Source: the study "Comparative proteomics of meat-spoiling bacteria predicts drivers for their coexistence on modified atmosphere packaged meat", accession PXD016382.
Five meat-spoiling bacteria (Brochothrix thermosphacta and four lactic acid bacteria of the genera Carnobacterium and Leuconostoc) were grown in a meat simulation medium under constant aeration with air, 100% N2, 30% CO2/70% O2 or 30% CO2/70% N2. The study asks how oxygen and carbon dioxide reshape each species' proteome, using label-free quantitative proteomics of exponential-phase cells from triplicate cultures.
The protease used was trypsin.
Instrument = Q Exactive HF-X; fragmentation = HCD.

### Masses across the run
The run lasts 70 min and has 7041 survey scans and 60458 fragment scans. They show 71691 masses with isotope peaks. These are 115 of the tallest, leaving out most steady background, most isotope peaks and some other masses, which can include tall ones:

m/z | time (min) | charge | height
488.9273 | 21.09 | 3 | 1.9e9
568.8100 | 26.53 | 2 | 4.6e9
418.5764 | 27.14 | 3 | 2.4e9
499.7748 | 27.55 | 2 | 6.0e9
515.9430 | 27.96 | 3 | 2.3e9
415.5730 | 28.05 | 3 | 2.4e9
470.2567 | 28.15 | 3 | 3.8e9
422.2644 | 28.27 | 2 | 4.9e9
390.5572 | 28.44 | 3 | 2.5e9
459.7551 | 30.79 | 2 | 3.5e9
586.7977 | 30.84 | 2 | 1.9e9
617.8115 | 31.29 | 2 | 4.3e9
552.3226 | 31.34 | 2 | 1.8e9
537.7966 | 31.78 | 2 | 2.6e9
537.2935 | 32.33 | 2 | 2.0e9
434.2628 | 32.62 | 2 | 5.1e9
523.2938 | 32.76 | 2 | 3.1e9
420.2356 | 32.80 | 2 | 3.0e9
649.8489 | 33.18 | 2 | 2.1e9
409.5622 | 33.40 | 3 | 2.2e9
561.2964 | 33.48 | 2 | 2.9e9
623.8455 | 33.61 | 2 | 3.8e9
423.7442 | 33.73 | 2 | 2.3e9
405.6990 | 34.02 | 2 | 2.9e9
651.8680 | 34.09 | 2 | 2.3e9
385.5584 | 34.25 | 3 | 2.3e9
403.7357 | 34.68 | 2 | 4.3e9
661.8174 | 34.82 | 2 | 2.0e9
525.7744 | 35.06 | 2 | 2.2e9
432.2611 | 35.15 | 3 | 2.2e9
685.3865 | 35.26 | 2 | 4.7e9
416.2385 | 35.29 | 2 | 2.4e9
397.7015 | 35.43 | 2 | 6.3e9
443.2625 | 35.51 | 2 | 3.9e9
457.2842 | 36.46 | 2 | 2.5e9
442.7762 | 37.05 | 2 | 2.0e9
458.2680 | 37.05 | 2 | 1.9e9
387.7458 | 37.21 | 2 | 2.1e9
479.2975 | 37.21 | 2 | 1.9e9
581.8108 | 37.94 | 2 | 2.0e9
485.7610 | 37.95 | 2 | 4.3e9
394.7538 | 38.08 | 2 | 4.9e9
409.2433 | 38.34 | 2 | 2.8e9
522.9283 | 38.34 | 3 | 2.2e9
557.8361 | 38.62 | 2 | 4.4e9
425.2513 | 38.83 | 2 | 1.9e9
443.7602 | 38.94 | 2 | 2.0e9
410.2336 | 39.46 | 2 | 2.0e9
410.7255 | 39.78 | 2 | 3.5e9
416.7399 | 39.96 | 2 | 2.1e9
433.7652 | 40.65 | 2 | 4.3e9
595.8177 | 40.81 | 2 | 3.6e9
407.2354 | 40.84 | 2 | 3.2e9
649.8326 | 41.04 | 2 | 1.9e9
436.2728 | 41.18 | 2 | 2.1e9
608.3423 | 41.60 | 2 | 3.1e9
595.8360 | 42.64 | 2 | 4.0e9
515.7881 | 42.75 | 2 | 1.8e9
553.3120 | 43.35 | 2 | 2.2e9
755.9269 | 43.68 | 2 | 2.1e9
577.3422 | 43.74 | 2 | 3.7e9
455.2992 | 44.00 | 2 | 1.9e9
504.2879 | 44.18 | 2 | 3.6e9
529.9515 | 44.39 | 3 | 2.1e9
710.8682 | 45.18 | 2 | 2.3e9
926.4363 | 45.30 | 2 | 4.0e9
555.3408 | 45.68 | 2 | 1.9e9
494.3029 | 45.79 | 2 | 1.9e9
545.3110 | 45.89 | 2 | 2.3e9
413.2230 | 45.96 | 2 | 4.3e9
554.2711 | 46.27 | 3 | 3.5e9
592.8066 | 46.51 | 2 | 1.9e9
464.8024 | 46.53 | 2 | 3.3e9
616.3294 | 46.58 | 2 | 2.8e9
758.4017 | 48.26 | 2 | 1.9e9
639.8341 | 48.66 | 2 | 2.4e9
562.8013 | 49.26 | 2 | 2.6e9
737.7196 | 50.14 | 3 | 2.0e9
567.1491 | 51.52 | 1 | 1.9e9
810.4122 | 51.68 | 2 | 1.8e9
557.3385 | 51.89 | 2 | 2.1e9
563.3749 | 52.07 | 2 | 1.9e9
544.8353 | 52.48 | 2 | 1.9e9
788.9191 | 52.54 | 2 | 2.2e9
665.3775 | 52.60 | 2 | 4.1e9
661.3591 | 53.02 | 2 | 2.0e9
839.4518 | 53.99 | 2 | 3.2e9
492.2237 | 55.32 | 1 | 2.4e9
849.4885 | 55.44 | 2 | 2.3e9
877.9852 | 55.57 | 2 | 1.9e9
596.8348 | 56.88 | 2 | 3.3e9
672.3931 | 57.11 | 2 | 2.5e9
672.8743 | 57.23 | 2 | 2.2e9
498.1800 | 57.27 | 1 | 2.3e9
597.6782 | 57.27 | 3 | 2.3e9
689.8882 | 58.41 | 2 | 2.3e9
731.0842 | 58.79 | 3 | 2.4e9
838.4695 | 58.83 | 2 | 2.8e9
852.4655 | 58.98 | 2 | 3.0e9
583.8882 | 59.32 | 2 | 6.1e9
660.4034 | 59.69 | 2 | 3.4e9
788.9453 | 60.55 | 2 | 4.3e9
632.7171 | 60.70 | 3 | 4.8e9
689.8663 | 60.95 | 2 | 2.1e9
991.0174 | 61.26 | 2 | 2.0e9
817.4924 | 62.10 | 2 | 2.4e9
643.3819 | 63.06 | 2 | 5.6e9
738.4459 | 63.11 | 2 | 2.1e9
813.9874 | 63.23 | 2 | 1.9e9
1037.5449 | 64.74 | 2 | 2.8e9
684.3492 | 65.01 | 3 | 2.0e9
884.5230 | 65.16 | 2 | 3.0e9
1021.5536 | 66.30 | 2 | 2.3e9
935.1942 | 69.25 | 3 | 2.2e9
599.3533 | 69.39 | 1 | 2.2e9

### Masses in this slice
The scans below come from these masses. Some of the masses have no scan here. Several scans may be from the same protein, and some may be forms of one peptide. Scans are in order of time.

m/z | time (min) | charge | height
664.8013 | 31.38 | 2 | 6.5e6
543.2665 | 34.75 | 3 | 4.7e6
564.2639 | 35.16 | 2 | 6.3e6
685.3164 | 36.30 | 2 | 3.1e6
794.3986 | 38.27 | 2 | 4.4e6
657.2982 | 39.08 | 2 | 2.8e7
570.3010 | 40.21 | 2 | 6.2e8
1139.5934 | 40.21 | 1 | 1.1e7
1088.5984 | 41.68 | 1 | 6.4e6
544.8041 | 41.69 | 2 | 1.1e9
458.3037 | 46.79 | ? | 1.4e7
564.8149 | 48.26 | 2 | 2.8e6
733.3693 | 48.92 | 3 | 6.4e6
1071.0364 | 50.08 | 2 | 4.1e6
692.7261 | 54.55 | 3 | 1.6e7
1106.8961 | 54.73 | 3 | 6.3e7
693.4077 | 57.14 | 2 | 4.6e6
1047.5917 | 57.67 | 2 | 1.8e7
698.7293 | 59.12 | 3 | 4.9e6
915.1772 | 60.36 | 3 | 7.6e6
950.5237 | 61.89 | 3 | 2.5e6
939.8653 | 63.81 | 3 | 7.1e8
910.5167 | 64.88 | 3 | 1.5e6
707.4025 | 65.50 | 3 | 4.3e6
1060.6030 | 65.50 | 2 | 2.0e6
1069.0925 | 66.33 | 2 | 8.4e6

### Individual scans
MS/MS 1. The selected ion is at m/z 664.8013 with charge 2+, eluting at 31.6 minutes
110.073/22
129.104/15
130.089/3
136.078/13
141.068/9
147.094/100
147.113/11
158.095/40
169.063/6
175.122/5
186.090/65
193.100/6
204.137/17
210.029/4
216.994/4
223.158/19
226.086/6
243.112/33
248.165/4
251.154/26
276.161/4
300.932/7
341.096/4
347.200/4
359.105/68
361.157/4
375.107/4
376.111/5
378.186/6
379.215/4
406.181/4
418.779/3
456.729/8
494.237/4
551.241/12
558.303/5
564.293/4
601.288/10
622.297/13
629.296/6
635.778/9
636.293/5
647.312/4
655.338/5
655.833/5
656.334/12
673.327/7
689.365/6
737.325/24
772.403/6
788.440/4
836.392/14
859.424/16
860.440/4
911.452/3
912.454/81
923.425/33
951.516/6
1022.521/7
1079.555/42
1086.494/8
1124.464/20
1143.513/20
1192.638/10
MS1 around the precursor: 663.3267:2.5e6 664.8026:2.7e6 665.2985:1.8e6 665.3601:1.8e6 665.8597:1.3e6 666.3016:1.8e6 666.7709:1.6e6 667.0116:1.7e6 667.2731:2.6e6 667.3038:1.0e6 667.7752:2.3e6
Best hit: NAGYSVDGAM[+15.9949]AEK, 99%
Peak annotations: 147.113: y1, 276.161: y2, 347.200: y3, 494.237: y4, 622.297: y6, 737.325: y7, 836.392: y8, 923.425: y9, 1086.494: y10, 1143.513: y11, 186.090: b2, 243.112: b3, 406.181: b4, 129.104: y1-H2O, 130.089: y1-NH3, 673.327: y7-CH4SO, 859.424: y9-CH4SO, 169.063: b2-NH3, 226.086: b3-NH3, 158.095: a2, 378.186: a4, 136.078: imm. Y

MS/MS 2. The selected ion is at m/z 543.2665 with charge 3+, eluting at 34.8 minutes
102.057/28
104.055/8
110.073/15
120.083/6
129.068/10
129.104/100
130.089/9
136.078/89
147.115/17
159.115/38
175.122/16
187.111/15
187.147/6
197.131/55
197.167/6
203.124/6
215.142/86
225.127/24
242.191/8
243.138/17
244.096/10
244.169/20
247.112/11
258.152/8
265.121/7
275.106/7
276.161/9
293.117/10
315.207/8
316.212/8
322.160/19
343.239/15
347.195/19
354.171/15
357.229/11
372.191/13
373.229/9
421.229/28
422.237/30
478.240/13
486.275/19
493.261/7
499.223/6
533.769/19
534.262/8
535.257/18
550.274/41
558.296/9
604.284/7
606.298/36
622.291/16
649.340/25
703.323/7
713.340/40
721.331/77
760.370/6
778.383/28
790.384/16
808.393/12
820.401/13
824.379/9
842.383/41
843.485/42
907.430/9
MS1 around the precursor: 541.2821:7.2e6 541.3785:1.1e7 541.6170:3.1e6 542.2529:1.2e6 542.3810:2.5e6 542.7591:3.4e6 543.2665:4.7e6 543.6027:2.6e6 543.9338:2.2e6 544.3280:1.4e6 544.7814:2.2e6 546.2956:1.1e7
Against scan 1, this peptide measures about 299.19 Da heavier. The peaks in common include scan 1's y1, y2 and y3.
Best hit: SVKN[+0.9840]AGYSVDGAMAEK, 95%
Peak annotations: 147.115: y1, 276.161: y2, 347.195: y3, 478.240: y4, 606.298: y6, 721.331: y7, 820.401: y8, 907.430: y9, 187.111: b2, 315.207: b3, 558.296: b6, 808.393: b8, 129.104: y1-H2O, 130.089: y1-NH3, 258.152: y2-H2O, 703.323: y7-H2O, 790.384: b8-H2O, 159.115: a2, 244.096: internal N[+0.9840]AG, 372.191: internal KN[+0.9840]AG, 102.057: imm. E, 104.055: imm. M, 136.078: imm. Y

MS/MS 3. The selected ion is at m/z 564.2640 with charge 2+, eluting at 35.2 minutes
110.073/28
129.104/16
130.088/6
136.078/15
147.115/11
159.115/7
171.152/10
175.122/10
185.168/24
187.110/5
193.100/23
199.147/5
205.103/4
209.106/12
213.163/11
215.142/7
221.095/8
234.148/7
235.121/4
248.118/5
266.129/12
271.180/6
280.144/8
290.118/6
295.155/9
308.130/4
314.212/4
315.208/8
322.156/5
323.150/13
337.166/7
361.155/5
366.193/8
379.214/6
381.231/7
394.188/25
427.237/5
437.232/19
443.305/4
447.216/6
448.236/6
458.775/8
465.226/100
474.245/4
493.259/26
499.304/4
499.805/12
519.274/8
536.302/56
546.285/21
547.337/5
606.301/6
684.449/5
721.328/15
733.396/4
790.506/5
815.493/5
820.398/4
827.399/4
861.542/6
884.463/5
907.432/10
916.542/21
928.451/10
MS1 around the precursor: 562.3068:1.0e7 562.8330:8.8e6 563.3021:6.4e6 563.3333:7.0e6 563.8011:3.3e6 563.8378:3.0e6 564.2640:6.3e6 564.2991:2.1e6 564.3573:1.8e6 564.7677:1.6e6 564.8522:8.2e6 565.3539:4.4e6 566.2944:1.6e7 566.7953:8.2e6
Compared with scan 2, the neutral mass is about 500.26 Da lighter. The peaks in common include scan 2's y1, y6, y7, y8 and y9. Shifted by that mass: scan 2's b8 to 308.130 (b3 here).
Best hit: GYSVDGAMAEK, 90%
Peak annotations: 147.115: y1, 606.301: y6, 721.328: y7, 820.398: y8, 907.432: y9, 221.095: b2, 308.130: b3, 129.104: y1-H2O, 130.088: y1-NH3, 290.118: b3-H2O, 193.100: a2, 136.078: imm. Y

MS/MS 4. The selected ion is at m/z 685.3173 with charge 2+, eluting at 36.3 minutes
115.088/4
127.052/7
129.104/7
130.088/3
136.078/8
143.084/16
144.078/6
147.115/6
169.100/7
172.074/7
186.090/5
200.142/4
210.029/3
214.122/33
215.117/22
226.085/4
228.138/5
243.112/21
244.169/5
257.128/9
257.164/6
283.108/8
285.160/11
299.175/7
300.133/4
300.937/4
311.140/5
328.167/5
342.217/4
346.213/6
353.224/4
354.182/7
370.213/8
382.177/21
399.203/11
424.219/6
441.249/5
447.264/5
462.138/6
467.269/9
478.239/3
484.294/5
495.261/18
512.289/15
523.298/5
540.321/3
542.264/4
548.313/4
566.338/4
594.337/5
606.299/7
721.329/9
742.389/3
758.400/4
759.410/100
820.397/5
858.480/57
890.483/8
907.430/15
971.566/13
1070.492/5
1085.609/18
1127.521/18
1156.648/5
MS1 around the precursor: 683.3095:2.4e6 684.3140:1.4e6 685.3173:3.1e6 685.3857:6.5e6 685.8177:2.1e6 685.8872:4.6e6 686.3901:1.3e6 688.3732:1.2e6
Compared with scan 3, the neutral mass is about 242.11 Da heavier. The peaks in common include scan 3's y1, y6, y7, y8 and y9.
Best hit: [+57.0215]-NAGYSVDGAMAEK, 80%
Peak annotations: 147.115: y1, 478.239: y4, 606.299: y6, 721.329: y7, 820.397: y8, 907.430: y9, 1070.492: y10, 1127.521: y11, 172.074: b1, 243.112: b2, 300.133: b3, 129.104: y1-H2O, 130.088: y1-NH3, 226.085: b2-NH3, 283.108: b3-NH3, 144.078: a1, 215.117: a2, 136.078: imm. Y

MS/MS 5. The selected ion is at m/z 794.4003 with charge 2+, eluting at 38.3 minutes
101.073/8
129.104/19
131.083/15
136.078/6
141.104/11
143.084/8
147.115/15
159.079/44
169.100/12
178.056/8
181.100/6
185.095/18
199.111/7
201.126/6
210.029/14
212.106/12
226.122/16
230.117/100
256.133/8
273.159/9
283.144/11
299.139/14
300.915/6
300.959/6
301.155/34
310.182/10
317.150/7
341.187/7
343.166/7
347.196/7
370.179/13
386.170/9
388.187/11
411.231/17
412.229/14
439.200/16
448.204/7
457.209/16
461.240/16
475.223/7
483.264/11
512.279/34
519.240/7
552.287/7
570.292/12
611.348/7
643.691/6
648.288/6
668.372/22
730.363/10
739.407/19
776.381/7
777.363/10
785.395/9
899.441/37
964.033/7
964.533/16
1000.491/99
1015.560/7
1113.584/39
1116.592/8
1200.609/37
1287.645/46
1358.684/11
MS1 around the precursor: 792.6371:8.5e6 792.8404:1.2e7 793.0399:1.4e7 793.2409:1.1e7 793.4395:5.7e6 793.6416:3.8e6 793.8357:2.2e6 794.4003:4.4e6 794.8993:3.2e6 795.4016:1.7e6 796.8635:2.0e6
Best hit: SAAASSITC[+57.0215]AGVTTYK, 99%
Peak annotations: 147.115: y1, 310.182: y2, 411.231: y3, 512.279: y4, 611.348: y5, 668.372: y6, 739.407: y7, 899.441: y8, 1000.491: y9, 1113.584: y10, 1200.609: y11, 1287.645: y12, 1358.684: y13, 159.079: b2, 230.117: b3, 301.155: b4, 388.187: b5, 475.223: b6, 129.104: y1-H2O, 212.106: b3-H2O, 283.144: b4-H2O, 370.179: b5-H2O, 457.209: b6-H2O, 570.292: b7-H2O, 131.083: a2, 273.159: a4, 785.395: precursor-H2O 2+, 143.084: internal AA, 201.126: internal SI, 317.150: internal AASS, 136.078: imm. Y

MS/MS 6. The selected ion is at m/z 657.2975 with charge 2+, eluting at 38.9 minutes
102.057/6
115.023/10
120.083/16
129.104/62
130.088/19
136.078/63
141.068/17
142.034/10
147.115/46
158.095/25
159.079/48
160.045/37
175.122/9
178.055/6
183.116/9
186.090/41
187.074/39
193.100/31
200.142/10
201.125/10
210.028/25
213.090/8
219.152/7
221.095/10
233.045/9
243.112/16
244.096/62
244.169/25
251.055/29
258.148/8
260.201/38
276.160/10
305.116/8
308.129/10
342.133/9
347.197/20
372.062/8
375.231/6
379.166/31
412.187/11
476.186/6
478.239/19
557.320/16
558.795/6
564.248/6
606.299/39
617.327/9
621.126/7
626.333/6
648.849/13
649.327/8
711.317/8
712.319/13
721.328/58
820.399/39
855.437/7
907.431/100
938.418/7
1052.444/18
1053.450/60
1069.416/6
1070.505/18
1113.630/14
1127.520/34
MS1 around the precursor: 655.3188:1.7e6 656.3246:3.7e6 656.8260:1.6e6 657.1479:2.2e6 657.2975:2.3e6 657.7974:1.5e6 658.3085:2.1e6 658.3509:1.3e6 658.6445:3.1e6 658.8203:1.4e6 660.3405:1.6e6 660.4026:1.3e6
Compared with scan 2, the neutral mass is about 314.20 Da lighter. Recurring here: scan 2's y1, y2, y3, y4, y6, y7, y8 and y9. Moved by the same mass: scan 2's b6 to 244.096 (b3 here).
Best hit: N[+0.9840]AGYSVDGAMAEK, 95%
Peak annotations: 147.115: y1, 276.160: y2, 347.197: y3, 478.239: y4, 606.299: y6, 721.328: y7, 820.399: y8, 907.431: y9, 1070.505: y10, 1127.520: y11, 187.074: b2, 244.096: b3, 129.104: y1-H2O, 130.088: y1-NH3, 258.148: y2-H2O, 476.186: b5-H2O, 159.079: a2, 193.100: internal GY-CO, 221.095: internal GY, 308.129: internal GYS, 379.166: internal AGYS, 102.057: imm. E, 136.078: imm. Y

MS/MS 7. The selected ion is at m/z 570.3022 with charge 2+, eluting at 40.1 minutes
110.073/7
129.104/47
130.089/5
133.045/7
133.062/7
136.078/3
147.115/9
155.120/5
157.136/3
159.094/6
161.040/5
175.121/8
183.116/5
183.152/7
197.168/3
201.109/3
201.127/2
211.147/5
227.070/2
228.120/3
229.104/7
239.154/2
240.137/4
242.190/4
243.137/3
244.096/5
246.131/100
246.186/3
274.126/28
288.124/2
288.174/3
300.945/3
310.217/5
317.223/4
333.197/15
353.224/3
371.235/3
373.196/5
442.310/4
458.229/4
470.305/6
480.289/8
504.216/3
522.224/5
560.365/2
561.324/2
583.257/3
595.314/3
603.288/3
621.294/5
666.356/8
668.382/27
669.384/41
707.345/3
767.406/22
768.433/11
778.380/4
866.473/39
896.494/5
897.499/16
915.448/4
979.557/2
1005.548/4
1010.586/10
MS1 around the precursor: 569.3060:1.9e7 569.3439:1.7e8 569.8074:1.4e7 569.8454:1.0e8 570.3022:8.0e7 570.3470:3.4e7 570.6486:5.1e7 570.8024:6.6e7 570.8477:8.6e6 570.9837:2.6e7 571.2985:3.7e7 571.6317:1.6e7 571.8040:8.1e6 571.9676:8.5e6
Best hit: C[+57.0215]IVTADYAVK, 99%
Peak annotations: 147.115: y1, 246.186: y2, 317.223: y3, 480.289: y4, 595.314: y5, 666.356: y6, 767.406: y7, 866.473: y8, 979.557: y9, 274.126: b2, 373.196: b3, 129.104: y1-H2O, 130.089: y1-NH3, 133.045: a1, 246.131: a2, 183.116: internal VT-H2O, 201.127: internal VT, 288.124: internal TAD, 136.078: imm. Y
Apparently also in the isolation window: KLEVPAPIDR/2 at m/z 569.34, with 175.121: y1, 242.190: b2, 371.235: b3, 470.305: b4, 668.382: y6, 896.494: y8

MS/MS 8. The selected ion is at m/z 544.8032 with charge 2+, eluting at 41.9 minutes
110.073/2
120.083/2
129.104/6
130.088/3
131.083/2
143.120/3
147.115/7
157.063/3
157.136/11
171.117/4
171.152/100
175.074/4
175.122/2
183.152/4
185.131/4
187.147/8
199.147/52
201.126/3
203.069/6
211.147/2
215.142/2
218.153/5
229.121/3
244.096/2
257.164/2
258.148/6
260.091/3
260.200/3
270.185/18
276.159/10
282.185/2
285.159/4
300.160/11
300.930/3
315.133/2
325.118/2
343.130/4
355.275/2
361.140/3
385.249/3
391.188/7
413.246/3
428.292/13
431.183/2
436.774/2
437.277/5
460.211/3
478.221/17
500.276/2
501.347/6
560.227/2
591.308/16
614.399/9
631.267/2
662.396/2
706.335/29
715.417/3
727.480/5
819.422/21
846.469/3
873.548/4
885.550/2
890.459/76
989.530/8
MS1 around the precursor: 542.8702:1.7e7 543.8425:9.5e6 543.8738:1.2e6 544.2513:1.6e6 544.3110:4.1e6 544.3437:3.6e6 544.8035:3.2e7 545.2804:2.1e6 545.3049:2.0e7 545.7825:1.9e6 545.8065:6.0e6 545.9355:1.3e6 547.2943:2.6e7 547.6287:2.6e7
Best hit: VVAIDISDEK, 99%
Peak annotations: 147.115: y1, 276.159: y2, 391.188: y3, 478.221: y4, 591.308: y5, 706.335: y6, 819.422: y7, 890.459: y8, 989.530: y9, 199.147: b2, 270.185: b3, 129.104: y1-H2O, 130.088: y1-NH3, 258.148: y2-H2O, 460.211: y4-H2O, 171.152: a2, 143.120: internal VA-CO, 157.136: internal AI-CO, 171.117: internal VA, 185.131: internal AI, 201.126: internal IS, 229.121: internal ID, 300.160: internal AID, 413.246: internal AIDI, 431.183: internal DISD
Apparently also in the isolation window: SDGTISVPIAK/2 at m/z 544.31, with 203.069: b2, 218.153: y2, 260.091: b3, 361.140: b4, 428.292: y4, 614.399: y6, 727.480: y7, 885.550: y9

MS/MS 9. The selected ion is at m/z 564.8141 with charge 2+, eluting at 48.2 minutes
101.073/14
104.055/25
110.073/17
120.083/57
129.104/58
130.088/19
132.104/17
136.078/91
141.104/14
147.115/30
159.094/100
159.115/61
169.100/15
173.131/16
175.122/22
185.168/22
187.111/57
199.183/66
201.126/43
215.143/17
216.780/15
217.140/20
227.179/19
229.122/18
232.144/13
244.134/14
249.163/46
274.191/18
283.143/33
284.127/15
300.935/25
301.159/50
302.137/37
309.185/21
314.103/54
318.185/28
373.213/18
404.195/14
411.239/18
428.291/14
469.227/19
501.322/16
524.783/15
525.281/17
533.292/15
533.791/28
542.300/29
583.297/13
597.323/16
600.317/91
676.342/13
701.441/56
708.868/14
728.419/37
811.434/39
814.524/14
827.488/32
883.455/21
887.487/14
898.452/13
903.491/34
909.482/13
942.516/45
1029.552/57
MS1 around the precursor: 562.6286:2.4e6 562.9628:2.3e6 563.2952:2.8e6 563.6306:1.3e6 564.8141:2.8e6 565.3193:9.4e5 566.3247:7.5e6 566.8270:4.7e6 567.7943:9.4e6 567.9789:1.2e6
Best hit: VSDVKPGQWL, 70%; alternatively VSDVKPGQWI, 30%
Peak annotations (top candidate): 132.104: y1, 318.185: y2, 600.317: y5, 728.419: y6, 827.488: y7, 942.516: y8, 1029.552: y9, 187.111: b2, 302.137: b3, 811.434: b8, 583.297: y5-NH3, 169.100: b2-H2O, 284.127: b3-H2O, 159.115: a2, 283.143: internal PGQ, 411.239: internal KPGQ, 469.227: internal PGQW, 101.073: imm. Q, 159.094: imm. W

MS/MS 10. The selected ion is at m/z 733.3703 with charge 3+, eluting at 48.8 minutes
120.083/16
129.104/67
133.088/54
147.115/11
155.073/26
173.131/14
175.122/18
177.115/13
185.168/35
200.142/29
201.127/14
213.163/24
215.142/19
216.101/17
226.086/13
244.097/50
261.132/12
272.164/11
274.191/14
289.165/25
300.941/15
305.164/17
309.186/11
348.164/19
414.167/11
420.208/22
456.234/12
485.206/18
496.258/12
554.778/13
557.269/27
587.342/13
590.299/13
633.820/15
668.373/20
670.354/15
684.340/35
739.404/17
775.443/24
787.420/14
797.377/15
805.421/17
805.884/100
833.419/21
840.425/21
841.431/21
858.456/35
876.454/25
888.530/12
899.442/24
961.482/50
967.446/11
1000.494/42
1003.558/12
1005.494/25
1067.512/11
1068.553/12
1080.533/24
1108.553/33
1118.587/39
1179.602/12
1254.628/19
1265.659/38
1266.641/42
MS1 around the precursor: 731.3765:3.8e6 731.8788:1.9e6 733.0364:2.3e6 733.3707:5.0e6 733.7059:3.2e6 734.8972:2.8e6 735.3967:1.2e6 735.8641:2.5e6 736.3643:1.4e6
Against scan 5, the neutral mass is about 610.30 Da heavier. The peaks in common include that scan's y1, y6, y7, y8 and y9. Shifted by that mass: scan 5's b3 to 840.425 (b9 here).
Best hit: VPEGLDSAAASSITC[+57.0215]AGVTTYK, 90%
Peak annotations: 147.115: y1, 668.373: y6, 739.404: y7, 899.442: y8, 1000.494: y9, 840.425: b9, 129.104: y1-H2O, 1067.512: b12-H2O, 841.431: b9 iso1
Apparently also in the isolation window: AKFDDITASLVER/2 at m/z 732.90, with 175.122: y1, 200.142: b2, 775.443: y7, 888.530: y8, 1003.558: y9, 1118.587: y10, 1265.659: y11

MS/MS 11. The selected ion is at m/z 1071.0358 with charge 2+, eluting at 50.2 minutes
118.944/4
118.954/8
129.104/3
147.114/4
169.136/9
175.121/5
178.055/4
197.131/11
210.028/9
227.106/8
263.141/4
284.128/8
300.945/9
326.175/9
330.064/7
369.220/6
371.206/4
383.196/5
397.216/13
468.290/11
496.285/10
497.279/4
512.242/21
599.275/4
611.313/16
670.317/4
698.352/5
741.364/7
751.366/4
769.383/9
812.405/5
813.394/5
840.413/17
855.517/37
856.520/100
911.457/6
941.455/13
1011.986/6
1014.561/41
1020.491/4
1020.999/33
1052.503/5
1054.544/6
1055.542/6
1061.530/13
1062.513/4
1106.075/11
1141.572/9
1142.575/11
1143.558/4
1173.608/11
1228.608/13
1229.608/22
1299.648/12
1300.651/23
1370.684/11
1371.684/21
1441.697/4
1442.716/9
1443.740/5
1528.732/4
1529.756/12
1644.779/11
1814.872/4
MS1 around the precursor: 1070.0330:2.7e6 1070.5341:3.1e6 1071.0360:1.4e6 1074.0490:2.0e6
Best hit: VPEGLDSAAASSITCAGVTTYK, 95%
Peak annotations: 147.114: y1, 1143.558: y11, 1443.740: y15, 197.131: b2, 326.175: b3, 383.196: b4, 496.285: b5, 611.313: b6, 698.352: b7, 769.383: b8, 840.413: b9, 911.457: b10, 1299.648: b14, 129.104: y1-H2O, 751.366: b8-H2O, 169.136: a2, 468.290: a5, 1062.513: precursor-NH3 2+

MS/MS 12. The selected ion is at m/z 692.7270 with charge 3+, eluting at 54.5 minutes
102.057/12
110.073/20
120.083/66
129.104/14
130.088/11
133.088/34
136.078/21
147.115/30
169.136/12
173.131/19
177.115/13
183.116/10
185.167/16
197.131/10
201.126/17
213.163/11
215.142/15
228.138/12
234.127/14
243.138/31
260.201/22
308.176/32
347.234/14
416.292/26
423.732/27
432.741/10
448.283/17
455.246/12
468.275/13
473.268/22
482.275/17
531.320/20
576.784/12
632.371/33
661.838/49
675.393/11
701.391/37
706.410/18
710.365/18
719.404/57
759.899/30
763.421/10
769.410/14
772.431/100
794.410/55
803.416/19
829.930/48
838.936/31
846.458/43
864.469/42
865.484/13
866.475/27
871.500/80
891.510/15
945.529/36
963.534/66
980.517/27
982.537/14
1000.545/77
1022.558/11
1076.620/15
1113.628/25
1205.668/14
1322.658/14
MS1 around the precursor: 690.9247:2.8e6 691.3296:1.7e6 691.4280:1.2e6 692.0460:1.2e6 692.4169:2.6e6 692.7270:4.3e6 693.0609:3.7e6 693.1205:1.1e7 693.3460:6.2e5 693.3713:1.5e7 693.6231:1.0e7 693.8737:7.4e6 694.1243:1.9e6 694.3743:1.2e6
Best hit: no confident match

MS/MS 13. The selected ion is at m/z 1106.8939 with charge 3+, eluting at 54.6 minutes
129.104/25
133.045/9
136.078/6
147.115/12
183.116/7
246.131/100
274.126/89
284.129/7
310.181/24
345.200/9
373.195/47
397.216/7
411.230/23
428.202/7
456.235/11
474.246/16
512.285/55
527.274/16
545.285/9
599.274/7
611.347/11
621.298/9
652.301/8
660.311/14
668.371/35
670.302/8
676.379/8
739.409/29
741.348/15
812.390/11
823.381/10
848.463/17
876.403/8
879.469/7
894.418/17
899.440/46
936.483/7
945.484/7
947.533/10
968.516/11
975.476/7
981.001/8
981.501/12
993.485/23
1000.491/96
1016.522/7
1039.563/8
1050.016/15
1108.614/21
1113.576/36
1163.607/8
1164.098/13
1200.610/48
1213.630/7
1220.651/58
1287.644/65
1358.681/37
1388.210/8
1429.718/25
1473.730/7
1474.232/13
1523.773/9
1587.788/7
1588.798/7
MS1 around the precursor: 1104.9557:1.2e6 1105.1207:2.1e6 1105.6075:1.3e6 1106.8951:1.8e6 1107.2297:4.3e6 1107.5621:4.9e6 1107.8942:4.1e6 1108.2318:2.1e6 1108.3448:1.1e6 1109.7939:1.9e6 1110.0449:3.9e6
Compared with scan 10, the neutral mass is about 1120.57 Da heavier. Recurring here: scan 10's y1, y6, y7, y8 and y9.
Best hit: C[+57.0215]IVTADYAVKVPEGLDSAAASSITC[+57.0215]AGVTTYK, 99%
Peak annotations: 147.115: y1, 310.181: y2, 411.230: y3, 611.347: y5, 668.371: y6, 739.409: y7, 899.440: y8, 1000.491: y9, 1113.576: y10, 1200.610: y11, 1287.644: y12, 1358.681: y13, 1429.718: y14, 1587.788: y16, 1050.016: y21 2+, 1163.607: y23 2+, 274.126: b2, 373.195: b3, 474.246: b4, 545.285: b5, 660.311: b6, 823.381: b7, 894.418: b8, 993.485: b9, 1220.651: b11, 945.484: b18 2+, 981.001: b19 2+, 1016.522: b20 2+, 129.104: y1-H2O, 456.235: b4-H2O, 527.274: b5-H2O, 876.403: b8-H2O, 975.476: b9-H2O, 936.483: b18-H2O 2+, 133.045: a1, 246.131: a2, 345.200: a3, 284.129: internal PEG, 397.216: internal PEGL, 599.274: internal PEGLDS, 136.078: imm. Y, 981.501: b19 2+ iso1, 1588.798: y16 iso1

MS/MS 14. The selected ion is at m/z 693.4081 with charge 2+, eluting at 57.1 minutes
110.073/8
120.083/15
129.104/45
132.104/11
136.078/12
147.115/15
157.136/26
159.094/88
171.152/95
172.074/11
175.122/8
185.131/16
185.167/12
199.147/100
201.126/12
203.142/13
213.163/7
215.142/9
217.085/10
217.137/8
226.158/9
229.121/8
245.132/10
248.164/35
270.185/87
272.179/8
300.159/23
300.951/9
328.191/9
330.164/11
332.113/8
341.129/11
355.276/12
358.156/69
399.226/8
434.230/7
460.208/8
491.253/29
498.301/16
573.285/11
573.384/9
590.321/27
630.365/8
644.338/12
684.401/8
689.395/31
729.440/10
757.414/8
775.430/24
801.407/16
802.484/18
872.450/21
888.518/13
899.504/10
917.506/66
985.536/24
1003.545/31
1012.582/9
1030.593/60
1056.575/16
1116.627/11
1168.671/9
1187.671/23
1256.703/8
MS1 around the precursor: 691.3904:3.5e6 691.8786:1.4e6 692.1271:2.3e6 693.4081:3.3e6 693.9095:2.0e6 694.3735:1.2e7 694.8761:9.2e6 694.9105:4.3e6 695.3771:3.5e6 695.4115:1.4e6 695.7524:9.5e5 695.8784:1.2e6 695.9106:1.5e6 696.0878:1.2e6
Relative to scan 8, the neutral mass is about 297.21 Da heavier. The peaks in common include scan 8's b2 and b3. Moved by the same mass: scan 8's y4 to 775.430 (y7 here), y5 to 888.518 (y8 here), y6 to 1003.545 (y9 here), y7 to 1116.627 (y10 here), y8 to 1187.671 (y11 here).
Best hit: VVAIDISDEKLAL, 99%
Peak annotations: 132.104: y1, 203.142: y2, 775.430: y7, 888.518: y8, 1003.545: y9, 1116.627: y10, 1187.671: y11, 199.147: b2, 270.185: b3, 498.301: b5, 185.131: y2-H2O, 757.414: y7-H2O, 985.536: y9-H2O, 171.152: a2, 684.401: precursor-H2O 2+, 300.159: internal AID, 332.113: internal SDE, 460.208: internal SDEK

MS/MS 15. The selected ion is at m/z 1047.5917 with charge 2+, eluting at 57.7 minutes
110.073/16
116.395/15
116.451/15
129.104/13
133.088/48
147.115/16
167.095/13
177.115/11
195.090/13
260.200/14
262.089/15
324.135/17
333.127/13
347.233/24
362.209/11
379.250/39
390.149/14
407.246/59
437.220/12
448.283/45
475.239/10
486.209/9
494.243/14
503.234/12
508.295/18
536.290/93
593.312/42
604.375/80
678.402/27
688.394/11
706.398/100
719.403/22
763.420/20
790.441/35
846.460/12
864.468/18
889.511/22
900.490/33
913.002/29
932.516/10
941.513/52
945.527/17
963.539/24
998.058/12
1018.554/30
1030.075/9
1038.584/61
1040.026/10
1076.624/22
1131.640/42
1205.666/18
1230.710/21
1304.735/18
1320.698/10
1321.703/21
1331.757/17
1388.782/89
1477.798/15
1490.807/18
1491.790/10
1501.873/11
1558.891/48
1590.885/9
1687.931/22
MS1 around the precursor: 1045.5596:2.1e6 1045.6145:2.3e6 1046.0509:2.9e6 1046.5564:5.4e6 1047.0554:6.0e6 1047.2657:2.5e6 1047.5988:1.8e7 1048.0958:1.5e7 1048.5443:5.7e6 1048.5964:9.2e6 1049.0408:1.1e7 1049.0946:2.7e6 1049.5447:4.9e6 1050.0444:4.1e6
Best hit: VLGHEGIGTVIEVADGVTSLK, 99%
Peak annotations: 147.115: y1, 260.200: y2, 347.233: y3, 448.283: y4, 604.375: y6, 719.403: y7, 790.441: y8, 889.511: y9, 1018.554: y10, 1131.640: y11, 1230.710: y12, 1331.757: y13, 1388.782: y14, 1501.873: y15, 1558.891: y16, 1687.931: y17, 913.002: y18 2+, 941.513: y19 2+, 998.058: y20 2+, 407.246: b4, 536.290: b5, 593.312: b6, 706.398: b7, 763.420: b8, 864.468: b9, 963.539: b10, 1076.624: b11, 1205.666: b12, 1304.735: b13, 688.394: b14 2+, 1490.807: b15, 129.104: y1-H2O, 846.460: b9-H2O, 945.527: b10-H2O, 379.250: a4, 508.295: a5, 678.402: a7, 1038.584: precursor-H2O 2+, 167.095: internal GH-CO, 195.090: internal GH, 324.135: internal GHE, 437.220: internal LGHE, 110.073: imm. H
Apparently also in the isolation window: M[+15.9949]NAGILGVGSYIPDNIVTNK/2 at m/z 1046.55, with 262.089: b2, 333.127: b3, 362.209: y3, 390.149: b4, 503.234: b5, 900.490: y8, 1320.698: y12

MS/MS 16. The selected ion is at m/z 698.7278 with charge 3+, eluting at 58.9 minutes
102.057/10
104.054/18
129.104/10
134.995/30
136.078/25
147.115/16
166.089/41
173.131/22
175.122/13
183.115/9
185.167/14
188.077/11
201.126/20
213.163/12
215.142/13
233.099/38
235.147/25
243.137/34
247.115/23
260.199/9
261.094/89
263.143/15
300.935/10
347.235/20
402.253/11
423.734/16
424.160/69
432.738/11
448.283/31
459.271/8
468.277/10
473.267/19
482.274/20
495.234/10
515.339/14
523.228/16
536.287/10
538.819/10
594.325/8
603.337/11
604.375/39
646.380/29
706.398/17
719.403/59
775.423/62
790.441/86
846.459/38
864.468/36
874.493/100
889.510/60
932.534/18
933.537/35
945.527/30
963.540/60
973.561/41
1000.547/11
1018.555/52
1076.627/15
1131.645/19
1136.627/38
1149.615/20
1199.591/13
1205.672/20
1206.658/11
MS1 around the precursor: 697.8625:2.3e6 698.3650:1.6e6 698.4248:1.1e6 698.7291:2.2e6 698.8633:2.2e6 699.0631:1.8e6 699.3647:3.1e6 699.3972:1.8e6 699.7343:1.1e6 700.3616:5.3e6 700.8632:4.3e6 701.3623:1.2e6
The same neutral mass as scan 15, at another charge. The peaks in common include that scan's y3, y4, y6, y7, y8, y9, y10 and y11.
Best hit: VLGHEGIGTVIEVADGVTSLK, 99%
Peak annotations: 147.115: y1, 260.199: y2, 347.235: y3, 448.283: y4, 604.375: y6, 719.403: y7, 790.441: y8, 889.510: y9, 1018.555: y10, 1131.645: y11, 213.163: b2, 536.287: b5, 706.398: b7, 864.468: b9, 432.738: b9 2+, 963.540: b10, 482.274: b10 2+, 1076.627: b11, 538.819: b11 2+, 1205.672: b12, 603.337: b12 2+, 129.104: y1-H2O, 1000.547: y10-H2O, 846.459: b9-H2O, 423.734: b9-H2O 2+, 945.527: b10-H2O, 473.267: b10-H2O 2+, 185.167: a2, 173.131: internal TV-CO, 183.115: internal TV-H2O, 201.126: internal TV, 215.142: internal IE-CO, 243.137: internal IE, 102.057: imm. E

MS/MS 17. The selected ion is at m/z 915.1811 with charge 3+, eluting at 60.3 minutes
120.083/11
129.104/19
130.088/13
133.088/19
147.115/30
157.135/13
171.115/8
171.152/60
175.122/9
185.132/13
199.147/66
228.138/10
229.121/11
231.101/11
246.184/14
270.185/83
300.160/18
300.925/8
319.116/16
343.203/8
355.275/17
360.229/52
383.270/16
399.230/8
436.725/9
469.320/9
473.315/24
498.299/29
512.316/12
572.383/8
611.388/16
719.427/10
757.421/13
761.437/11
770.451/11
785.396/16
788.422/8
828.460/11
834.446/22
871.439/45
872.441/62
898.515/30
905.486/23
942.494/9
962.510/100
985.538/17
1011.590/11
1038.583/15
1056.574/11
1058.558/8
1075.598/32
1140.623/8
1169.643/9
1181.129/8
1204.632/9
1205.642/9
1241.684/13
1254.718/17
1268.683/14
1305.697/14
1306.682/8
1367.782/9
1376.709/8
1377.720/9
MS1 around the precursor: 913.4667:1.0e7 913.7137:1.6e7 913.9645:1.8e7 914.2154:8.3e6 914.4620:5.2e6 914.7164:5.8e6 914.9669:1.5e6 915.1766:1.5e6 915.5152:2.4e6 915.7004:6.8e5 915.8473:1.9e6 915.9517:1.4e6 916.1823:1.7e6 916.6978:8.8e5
Against scan 14, the neutral mass is about 1357.72 Da heavier. Shared peaks include that scan's b2, b3 and b5.
Best hit: VVAIDISDEKLALATELGADM[+15.9949]VINVK, 99%
Peak annotations: 147.115: y1, 246.184: y2, 360.229: y3, 473.315: y4, 572.383: y5, 719.427: y6, 834.446: y7, 905.486: y8, 962.510: y9, 1075.598: y10, 1204.632: y11, 1305.697: y12, 1181.129: y22 2+, 199.147: b2, 270.185: b3, 383.270: b4, 498.299: b5, 611.388: b6, 942.494: b9, 1254.718: b12, 770.451: b15 2+, 129.104: y1-H2O, 130.088: y1-NH3, 343.203: y3-NH3, 898.515: y9-CH4SO, 1011.590: y10-CH4SO, 1058.558: y10-NH3, 1241.684: y12-CH4SO, 828.460: y16-H2O 2+, 761.437: b15-H2O 2+, 171.152: a2, 355.275: a4, 157.135: internal AI-CO, 171.115: internal VA, 185.132: internal AI, 228.138: internal IN, 229.121: internal ID, 231.101: internal TE, 300.160: internal AID, 399.230: internal VAID, 1205.642: y11 iso1

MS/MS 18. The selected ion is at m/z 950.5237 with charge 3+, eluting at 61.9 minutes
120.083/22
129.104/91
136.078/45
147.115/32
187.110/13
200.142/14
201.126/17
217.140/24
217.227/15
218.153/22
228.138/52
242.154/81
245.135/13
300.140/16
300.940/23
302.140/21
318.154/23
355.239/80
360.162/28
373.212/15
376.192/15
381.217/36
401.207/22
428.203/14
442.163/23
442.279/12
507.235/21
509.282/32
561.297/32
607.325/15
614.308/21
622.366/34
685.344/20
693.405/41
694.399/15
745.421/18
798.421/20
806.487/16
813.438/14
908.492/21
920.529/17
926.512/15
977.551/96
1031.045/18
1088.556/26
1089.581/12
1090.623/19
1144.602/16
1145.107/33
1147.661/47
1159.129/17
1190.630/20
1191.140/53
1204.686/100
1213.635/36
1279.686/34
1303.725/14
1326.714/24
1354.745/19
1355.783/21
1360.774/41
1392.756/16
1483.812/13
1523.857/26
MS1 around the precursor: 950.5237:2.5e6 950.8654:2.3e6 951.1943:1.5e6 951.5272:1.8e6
Best hit: unknown

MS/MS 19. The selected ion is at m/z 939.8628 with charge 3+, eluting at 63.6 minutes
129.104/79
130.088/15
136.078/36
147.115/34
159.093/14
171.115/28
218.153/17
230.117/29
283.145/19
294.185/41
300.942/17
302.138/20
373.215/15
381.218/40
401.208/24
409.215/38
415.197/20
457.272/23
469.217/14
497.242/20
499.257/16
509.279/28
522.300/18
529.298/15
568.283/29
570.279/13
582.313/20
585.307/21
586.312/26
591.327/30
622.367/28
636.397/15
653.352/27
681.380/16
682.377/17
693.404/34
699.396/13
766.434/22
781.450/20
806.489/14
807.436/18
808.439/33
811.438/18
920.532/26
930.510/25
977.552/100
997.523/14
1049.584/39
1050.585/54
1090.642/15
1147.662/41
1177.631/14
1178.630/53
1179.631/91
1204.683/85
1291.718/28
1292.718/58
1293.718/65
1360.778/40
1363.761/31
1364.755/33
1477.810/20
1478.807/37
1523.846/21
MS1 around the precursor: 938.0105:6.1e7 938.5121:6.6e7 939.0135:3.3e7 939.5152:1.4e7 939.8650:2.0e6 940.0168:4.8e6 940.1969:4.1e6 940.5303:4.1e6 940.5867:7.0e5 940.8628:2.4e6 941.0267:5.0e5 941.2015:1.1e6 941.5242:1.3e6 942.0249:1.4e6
Best hit: VSDVKPGQWLAIYGVGGLGNLALQYAK, 99%
Peak annotations: 147.115: y1, 218.153: y2, 381.218: y3, 509.279: y4, 622.367: y5, 693.404: y6, 806.489: y7, 920.532: y8, 977.552: y9, 1090.642: y10, 1147.662: y11, 1204.683: y12, 1360.778: y14, 1523.846: y15, 302.138: b3, 401.208: b4, 811.438: b8, 997.523: b9, 591.327: b11 2+, 129.104: y1-H2O, 130.088: y1-NH3, 1291.718: b25-H2O 2+, 373.215: a4, 283.145: internal PGQ, 582.313: internal PGQWL, 653.352: internal PGQWLA, 136.078: imm. Y, 159.093: imm. W

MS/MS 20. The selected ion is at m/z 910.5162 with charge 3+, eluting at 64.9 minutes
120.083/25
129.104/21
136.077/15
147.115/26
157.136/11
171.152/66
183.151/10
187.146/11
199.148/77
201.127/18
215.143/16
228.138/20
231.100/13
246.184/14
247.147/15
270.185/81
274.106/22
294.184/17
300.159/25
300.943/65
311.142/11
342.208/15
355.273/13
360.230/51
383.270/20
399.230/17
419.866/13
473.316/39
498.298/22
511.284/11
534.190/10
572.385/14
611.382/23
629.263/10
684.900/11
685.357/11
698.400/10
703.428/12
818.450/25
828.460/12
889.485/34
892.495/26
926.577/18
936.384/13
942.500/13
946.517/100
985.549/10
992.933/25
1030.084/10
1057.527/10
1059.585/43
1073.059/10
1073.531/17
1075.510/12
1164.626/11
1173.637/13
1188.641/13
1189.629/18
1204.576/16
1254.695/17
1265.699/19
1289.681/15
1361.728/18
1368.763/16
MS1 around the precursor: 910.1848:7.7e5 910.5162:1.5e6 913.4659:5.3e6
Best hit: VVAIDISDEKLALATELGADMVINVK isolated at M+2, 99%
Peak annotations: 147.115: y1, 246.184: y2, 360.230: y3, 473.316: y4, 572.385: y5, 703.428: y6, 818.450: y7, 889.485: y8, 946.517: y9, 1059.585: y10, 1188.641: y11, 1289.681: y12, 199.148: b2, 270.185: b3, 383.270: b4, 498.298: b5, 611.382: b6, 942.500: b9, 1254.695: b12, 129.104: y1-H2O, 1164.626: y22-NH3 2+, 171.152: a2, 355.273: a4, 201.127: internal IS, 228.138: internal IN, 231.100: internal TE, 300.159: internal AID, 342.208: internal IDI, 399.230: internal VAID

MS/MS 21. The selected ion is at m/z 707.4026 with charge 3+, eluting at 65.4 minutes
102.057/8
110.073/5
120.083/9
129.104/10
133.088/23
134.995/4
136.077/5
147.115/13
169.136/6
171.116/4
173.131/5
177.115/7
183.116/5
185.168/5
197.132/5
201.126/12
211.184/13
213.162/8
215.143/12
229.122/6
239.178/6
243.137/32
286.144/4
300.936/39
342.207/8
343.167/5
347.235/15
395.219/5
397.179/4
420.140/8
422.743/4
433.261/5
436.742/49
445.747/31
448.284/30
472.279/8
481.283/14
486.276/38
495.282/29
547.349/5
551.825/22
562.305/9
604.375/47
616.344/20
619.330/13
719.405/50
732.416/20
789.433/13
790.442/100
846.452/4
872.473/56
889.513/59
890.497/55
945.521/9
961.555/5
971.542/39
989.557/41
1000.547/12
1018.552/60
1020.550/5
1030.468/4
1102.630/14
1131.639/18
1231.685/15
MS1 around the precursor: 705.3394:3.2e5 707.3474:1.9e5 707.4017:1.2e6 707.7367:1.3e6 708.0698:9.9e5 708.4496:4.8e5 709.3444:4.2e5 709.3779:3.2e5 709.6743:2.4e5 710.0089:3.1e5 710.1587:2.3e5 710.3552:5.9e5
Relative to scan 15, this peptide measures about 26.02 Da heavier. Recurring here: that scan's y3, y4, y6, y7, y8, y9, y10 and y11. Shifted by that mass: scan 15's b4 to 433.261, b5 to 562.305, b6 to 619.330, b7 to 732.416, b8 to 789.433.
Best hit: [+26.0157]-VLGHEGIGTVIEVADGVTSLK, 55%
Peak annotations: 147.115: y1, 347.235: y3, 448.284: y4, 547.349: y5, 604.375: y6, 719.405: y7, 790.442: y8, 889.513: y9, 1018.552: y10, 1131.639: y11, 239.178: b2, 433.261: b4, 562.305: b5, 619.330: b6, 732.416: b7, 789.433: b8, 395.219: b8 2+, 890.497: b9, 445.747: b9 2+, 989.557: b10, 495.282: b10 2+, 1102.630: b11, 551.825: b11 2+, 1231.685: b12, 616.344: b12 2+, 129.104: y1-H2O, 1000.547: y10-H2O, 872.473: b9-H2O, 436.742: b9-H2O 2+, 971.542: b10-H2O, 486.276: b10-H2O 2+, 211.184: a2, 961.555: a10, 171.116: internal LG, 173.131: internal TV-CO, 183.116: internal TV-H2O, 185.168: internal VI-CO, 201.126: internal TV, 213.162: internal VI, 215.143: internal IE-CO, 229.122: internal EV, 243.137: internal IE, 286.144: internal VAD, 342.207: internal VIE, 343.167: internal VADG, 102.057: imm. E, 110.073: imm. H

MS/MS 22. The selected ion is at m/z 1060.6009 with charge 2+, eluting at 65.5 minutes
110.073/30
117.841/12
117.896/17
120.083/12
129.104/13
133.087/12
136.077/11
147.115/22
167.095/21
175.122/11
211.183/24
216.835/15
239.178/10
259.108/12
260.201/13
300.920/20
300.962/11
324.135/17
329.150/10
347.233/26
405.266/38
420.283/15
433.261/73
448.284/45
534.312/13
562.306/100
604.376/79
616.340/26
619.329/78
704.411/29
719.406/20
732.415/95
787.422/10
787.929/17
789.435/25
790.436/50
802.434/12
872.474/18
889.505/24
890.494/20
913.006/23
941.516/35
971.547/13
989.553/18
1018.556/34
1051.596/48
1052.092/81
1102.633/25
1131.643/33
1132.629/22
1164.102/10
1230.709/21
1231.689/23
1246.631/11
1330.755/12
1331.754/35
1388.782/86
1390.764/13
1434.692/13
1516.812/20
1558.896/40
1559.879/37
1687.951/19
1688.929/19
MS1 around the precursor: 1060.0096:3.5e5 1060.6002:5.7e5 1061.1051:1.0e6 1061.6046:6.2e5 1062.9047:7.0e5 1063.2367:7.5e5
Relative to scan 15, this peptide measures about 26.02 Da heavier. Shared peaks include scan 15's y11, y12, y13, y14, y16, y17, y18 2+ and y19 2+. Shifted by that mass: that scan's b4 to 433.261, b5 to 562.306, b6 to 619.329, b7 to 732.415, b8 to 789.435.
Best hit: [+26.0157]-VLGHEGIGTVIEVADGVTSLK, 85%
Peak annotations: 147.115: y1, 260.201: y2, 347.233: y3, 448.284: y4, 604.376: y6, 719.406: y7, 790.436: y8, 889.505: y9, 1018.556: y10, 1131.643: y11, 1230.709: y12, 1331.754: y13, 1388.782: y14, 1558.896: y16, 1687.951: y17, 913.006: y18 2+, 941.516: y19 2+, 239.178: b2, 433.261: b4, 562.306: b5, 619.329: b6, 732.415: b7, 789.435: b8, 890.494: b9, 989.553: b10, 1102.633: b11, 1231.689: b12, 616.340: b12 2+, 1330.755: b13, 1516.812: b15, 787.422: b16 2+, 129.104: y1-H2O, 872.474: b9-H2O, 971.547: b10-H2O, 211.183: a2, 405.266: a4, 534.312: a5, 1051.596: precursor-H2O 2+, 1052.092: precursor-NH3 2+, 324.135: internal GHE, 110.073: imm. H, 787.929: b16 2+ iso1

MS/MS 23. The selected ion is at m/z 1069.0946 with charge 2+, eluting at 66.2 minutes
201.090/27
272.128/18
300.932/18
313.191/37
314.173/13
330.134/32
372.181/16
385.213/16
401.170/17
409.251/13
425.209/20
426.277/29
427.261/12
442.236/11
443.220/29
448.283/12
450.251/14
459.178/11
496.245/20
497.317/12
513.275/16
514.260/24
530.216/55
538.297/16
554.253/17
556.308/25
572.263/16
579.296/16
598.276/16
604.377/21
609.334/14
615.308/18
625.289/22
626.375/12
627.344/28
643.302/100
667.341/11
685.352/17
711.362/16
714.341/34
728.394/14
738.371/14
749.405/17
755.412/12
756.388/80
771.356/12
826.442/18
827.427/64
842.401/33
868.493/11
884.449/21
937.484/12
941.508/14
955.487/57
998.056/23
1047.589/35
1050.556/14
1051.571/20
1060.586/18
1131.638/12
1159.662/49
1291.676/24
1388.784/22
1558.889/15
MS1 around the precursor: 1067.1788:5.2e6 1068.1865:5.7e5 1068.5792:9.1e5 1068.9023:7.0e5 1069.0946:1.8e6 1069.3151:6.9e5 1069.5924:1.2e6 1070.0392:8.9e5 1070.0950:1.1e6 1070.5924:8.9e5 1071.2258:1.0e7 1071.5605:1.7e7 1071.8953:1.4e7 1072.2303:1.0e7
Best hit: [+43.0058]-VLGHEGIGTVIEVADGVTSLK, 40%
Peak annotations: 448.283: y4, 604.377: y6, 1131.638: y11, 1388.784: y14, 1558.889: y16, 941.508: y19 2+, 998.056: y20 2+, 313.191: b3, 450.251: b4, 579.296: b5, 749.405: b7, 1060.586: precursor-NH3 2+

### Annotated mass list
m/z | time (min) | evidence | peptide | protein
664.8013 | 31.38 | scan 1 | NAGYSVDGAM[+15.9949]AEK | adhP
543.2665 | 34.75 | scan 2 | SVKN[+0.9840]AGYSVDGAMAEK | adhP
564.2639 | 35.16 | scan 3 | GYSVDGAMAEK | adhP
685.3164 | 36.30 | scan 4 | [+57.0215]-NAGYSVDGAMAEK (uncertain) | adhP, if the peptide is right
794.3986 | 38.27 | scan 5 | SAAASSITC[+57.0215]AGVTTYK | adhP
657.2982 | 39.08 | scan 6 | N[+0.9840]AGYSVDGAMAEK | adhP
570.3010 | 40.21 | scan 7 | C[+57.0215]IVTADYAVK | adhP
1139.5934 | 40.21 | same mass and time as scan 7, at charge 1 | C[+57.0215]IVTADYAVK | adhP
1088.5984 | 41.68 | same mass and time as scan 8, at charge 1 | VVAIDISDEK | adhP
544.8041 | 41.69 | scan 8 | VVAIDISDEK | adhP
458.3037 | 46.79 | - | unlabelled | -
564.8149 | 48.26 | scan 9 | VSDVKPGQWL (I or L uncertain) | adhP
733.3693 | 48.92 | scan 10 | VPEGLDSAAASSITC[+57.0215]AGVTTYK | adhP
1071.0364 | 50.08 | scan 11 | VPEGLDSAAASSITCAGVTTYK | adhP
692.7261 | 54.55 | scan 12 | unlabelled | -
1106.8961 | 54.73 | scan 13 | C[+57.0215]IVTADYAVKVPEGLDSAAASSITC[+57.0215]AGVTTYK | adhP
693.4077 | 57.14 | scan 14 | VVAIDISDEKLAL | adhP
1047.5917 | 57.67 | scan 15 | VLGHEGIGTVIEVADGVTSLK | adhP
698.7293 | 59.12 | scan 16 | VLGHEGIGTVIEVADGVTSLK | adhP
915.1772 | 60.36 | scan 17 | VVAIDISDEKLALATELGADM[+15.9949]VINVK | adhP
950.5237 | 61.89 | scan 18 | unlabelled | -
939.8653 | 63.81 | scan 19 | VSDVKPGQWLAIYGVGGLGNLALQYAK | adhP
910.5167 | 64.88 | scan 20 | VVAIDISDEKLALATELGADMVINVK isolated at M+2 | adhP
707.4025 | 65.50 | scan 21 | [+26.0157]-VLGHEGIGTVIEVADGVTSLK (uncertain) | adhP, if the peptide is right
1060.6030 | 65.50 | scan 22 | [+26.0157]-VLGHEGIGTVIEVADGVTSLK | adhP
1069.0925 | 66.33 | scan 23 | [+43.0058]-VLGHEGIGTVIEVADGVTSLK (only a guess) | adhP, if the peptide is right

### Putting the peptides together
- Scans 1, 2, 3, 5, 6, 7, 8, 9, 10, 11, 13, 14, 15, 16, 17, 19, 20 and 22: 13 peptides of Alcohol dehydrogenase (adhP, A0A2X0PXZ1). These scans cover residues 57-77, 107-154, 158-184 and 191-216 of its 338 residues. Scans 4, 21 and 23 may belong here too.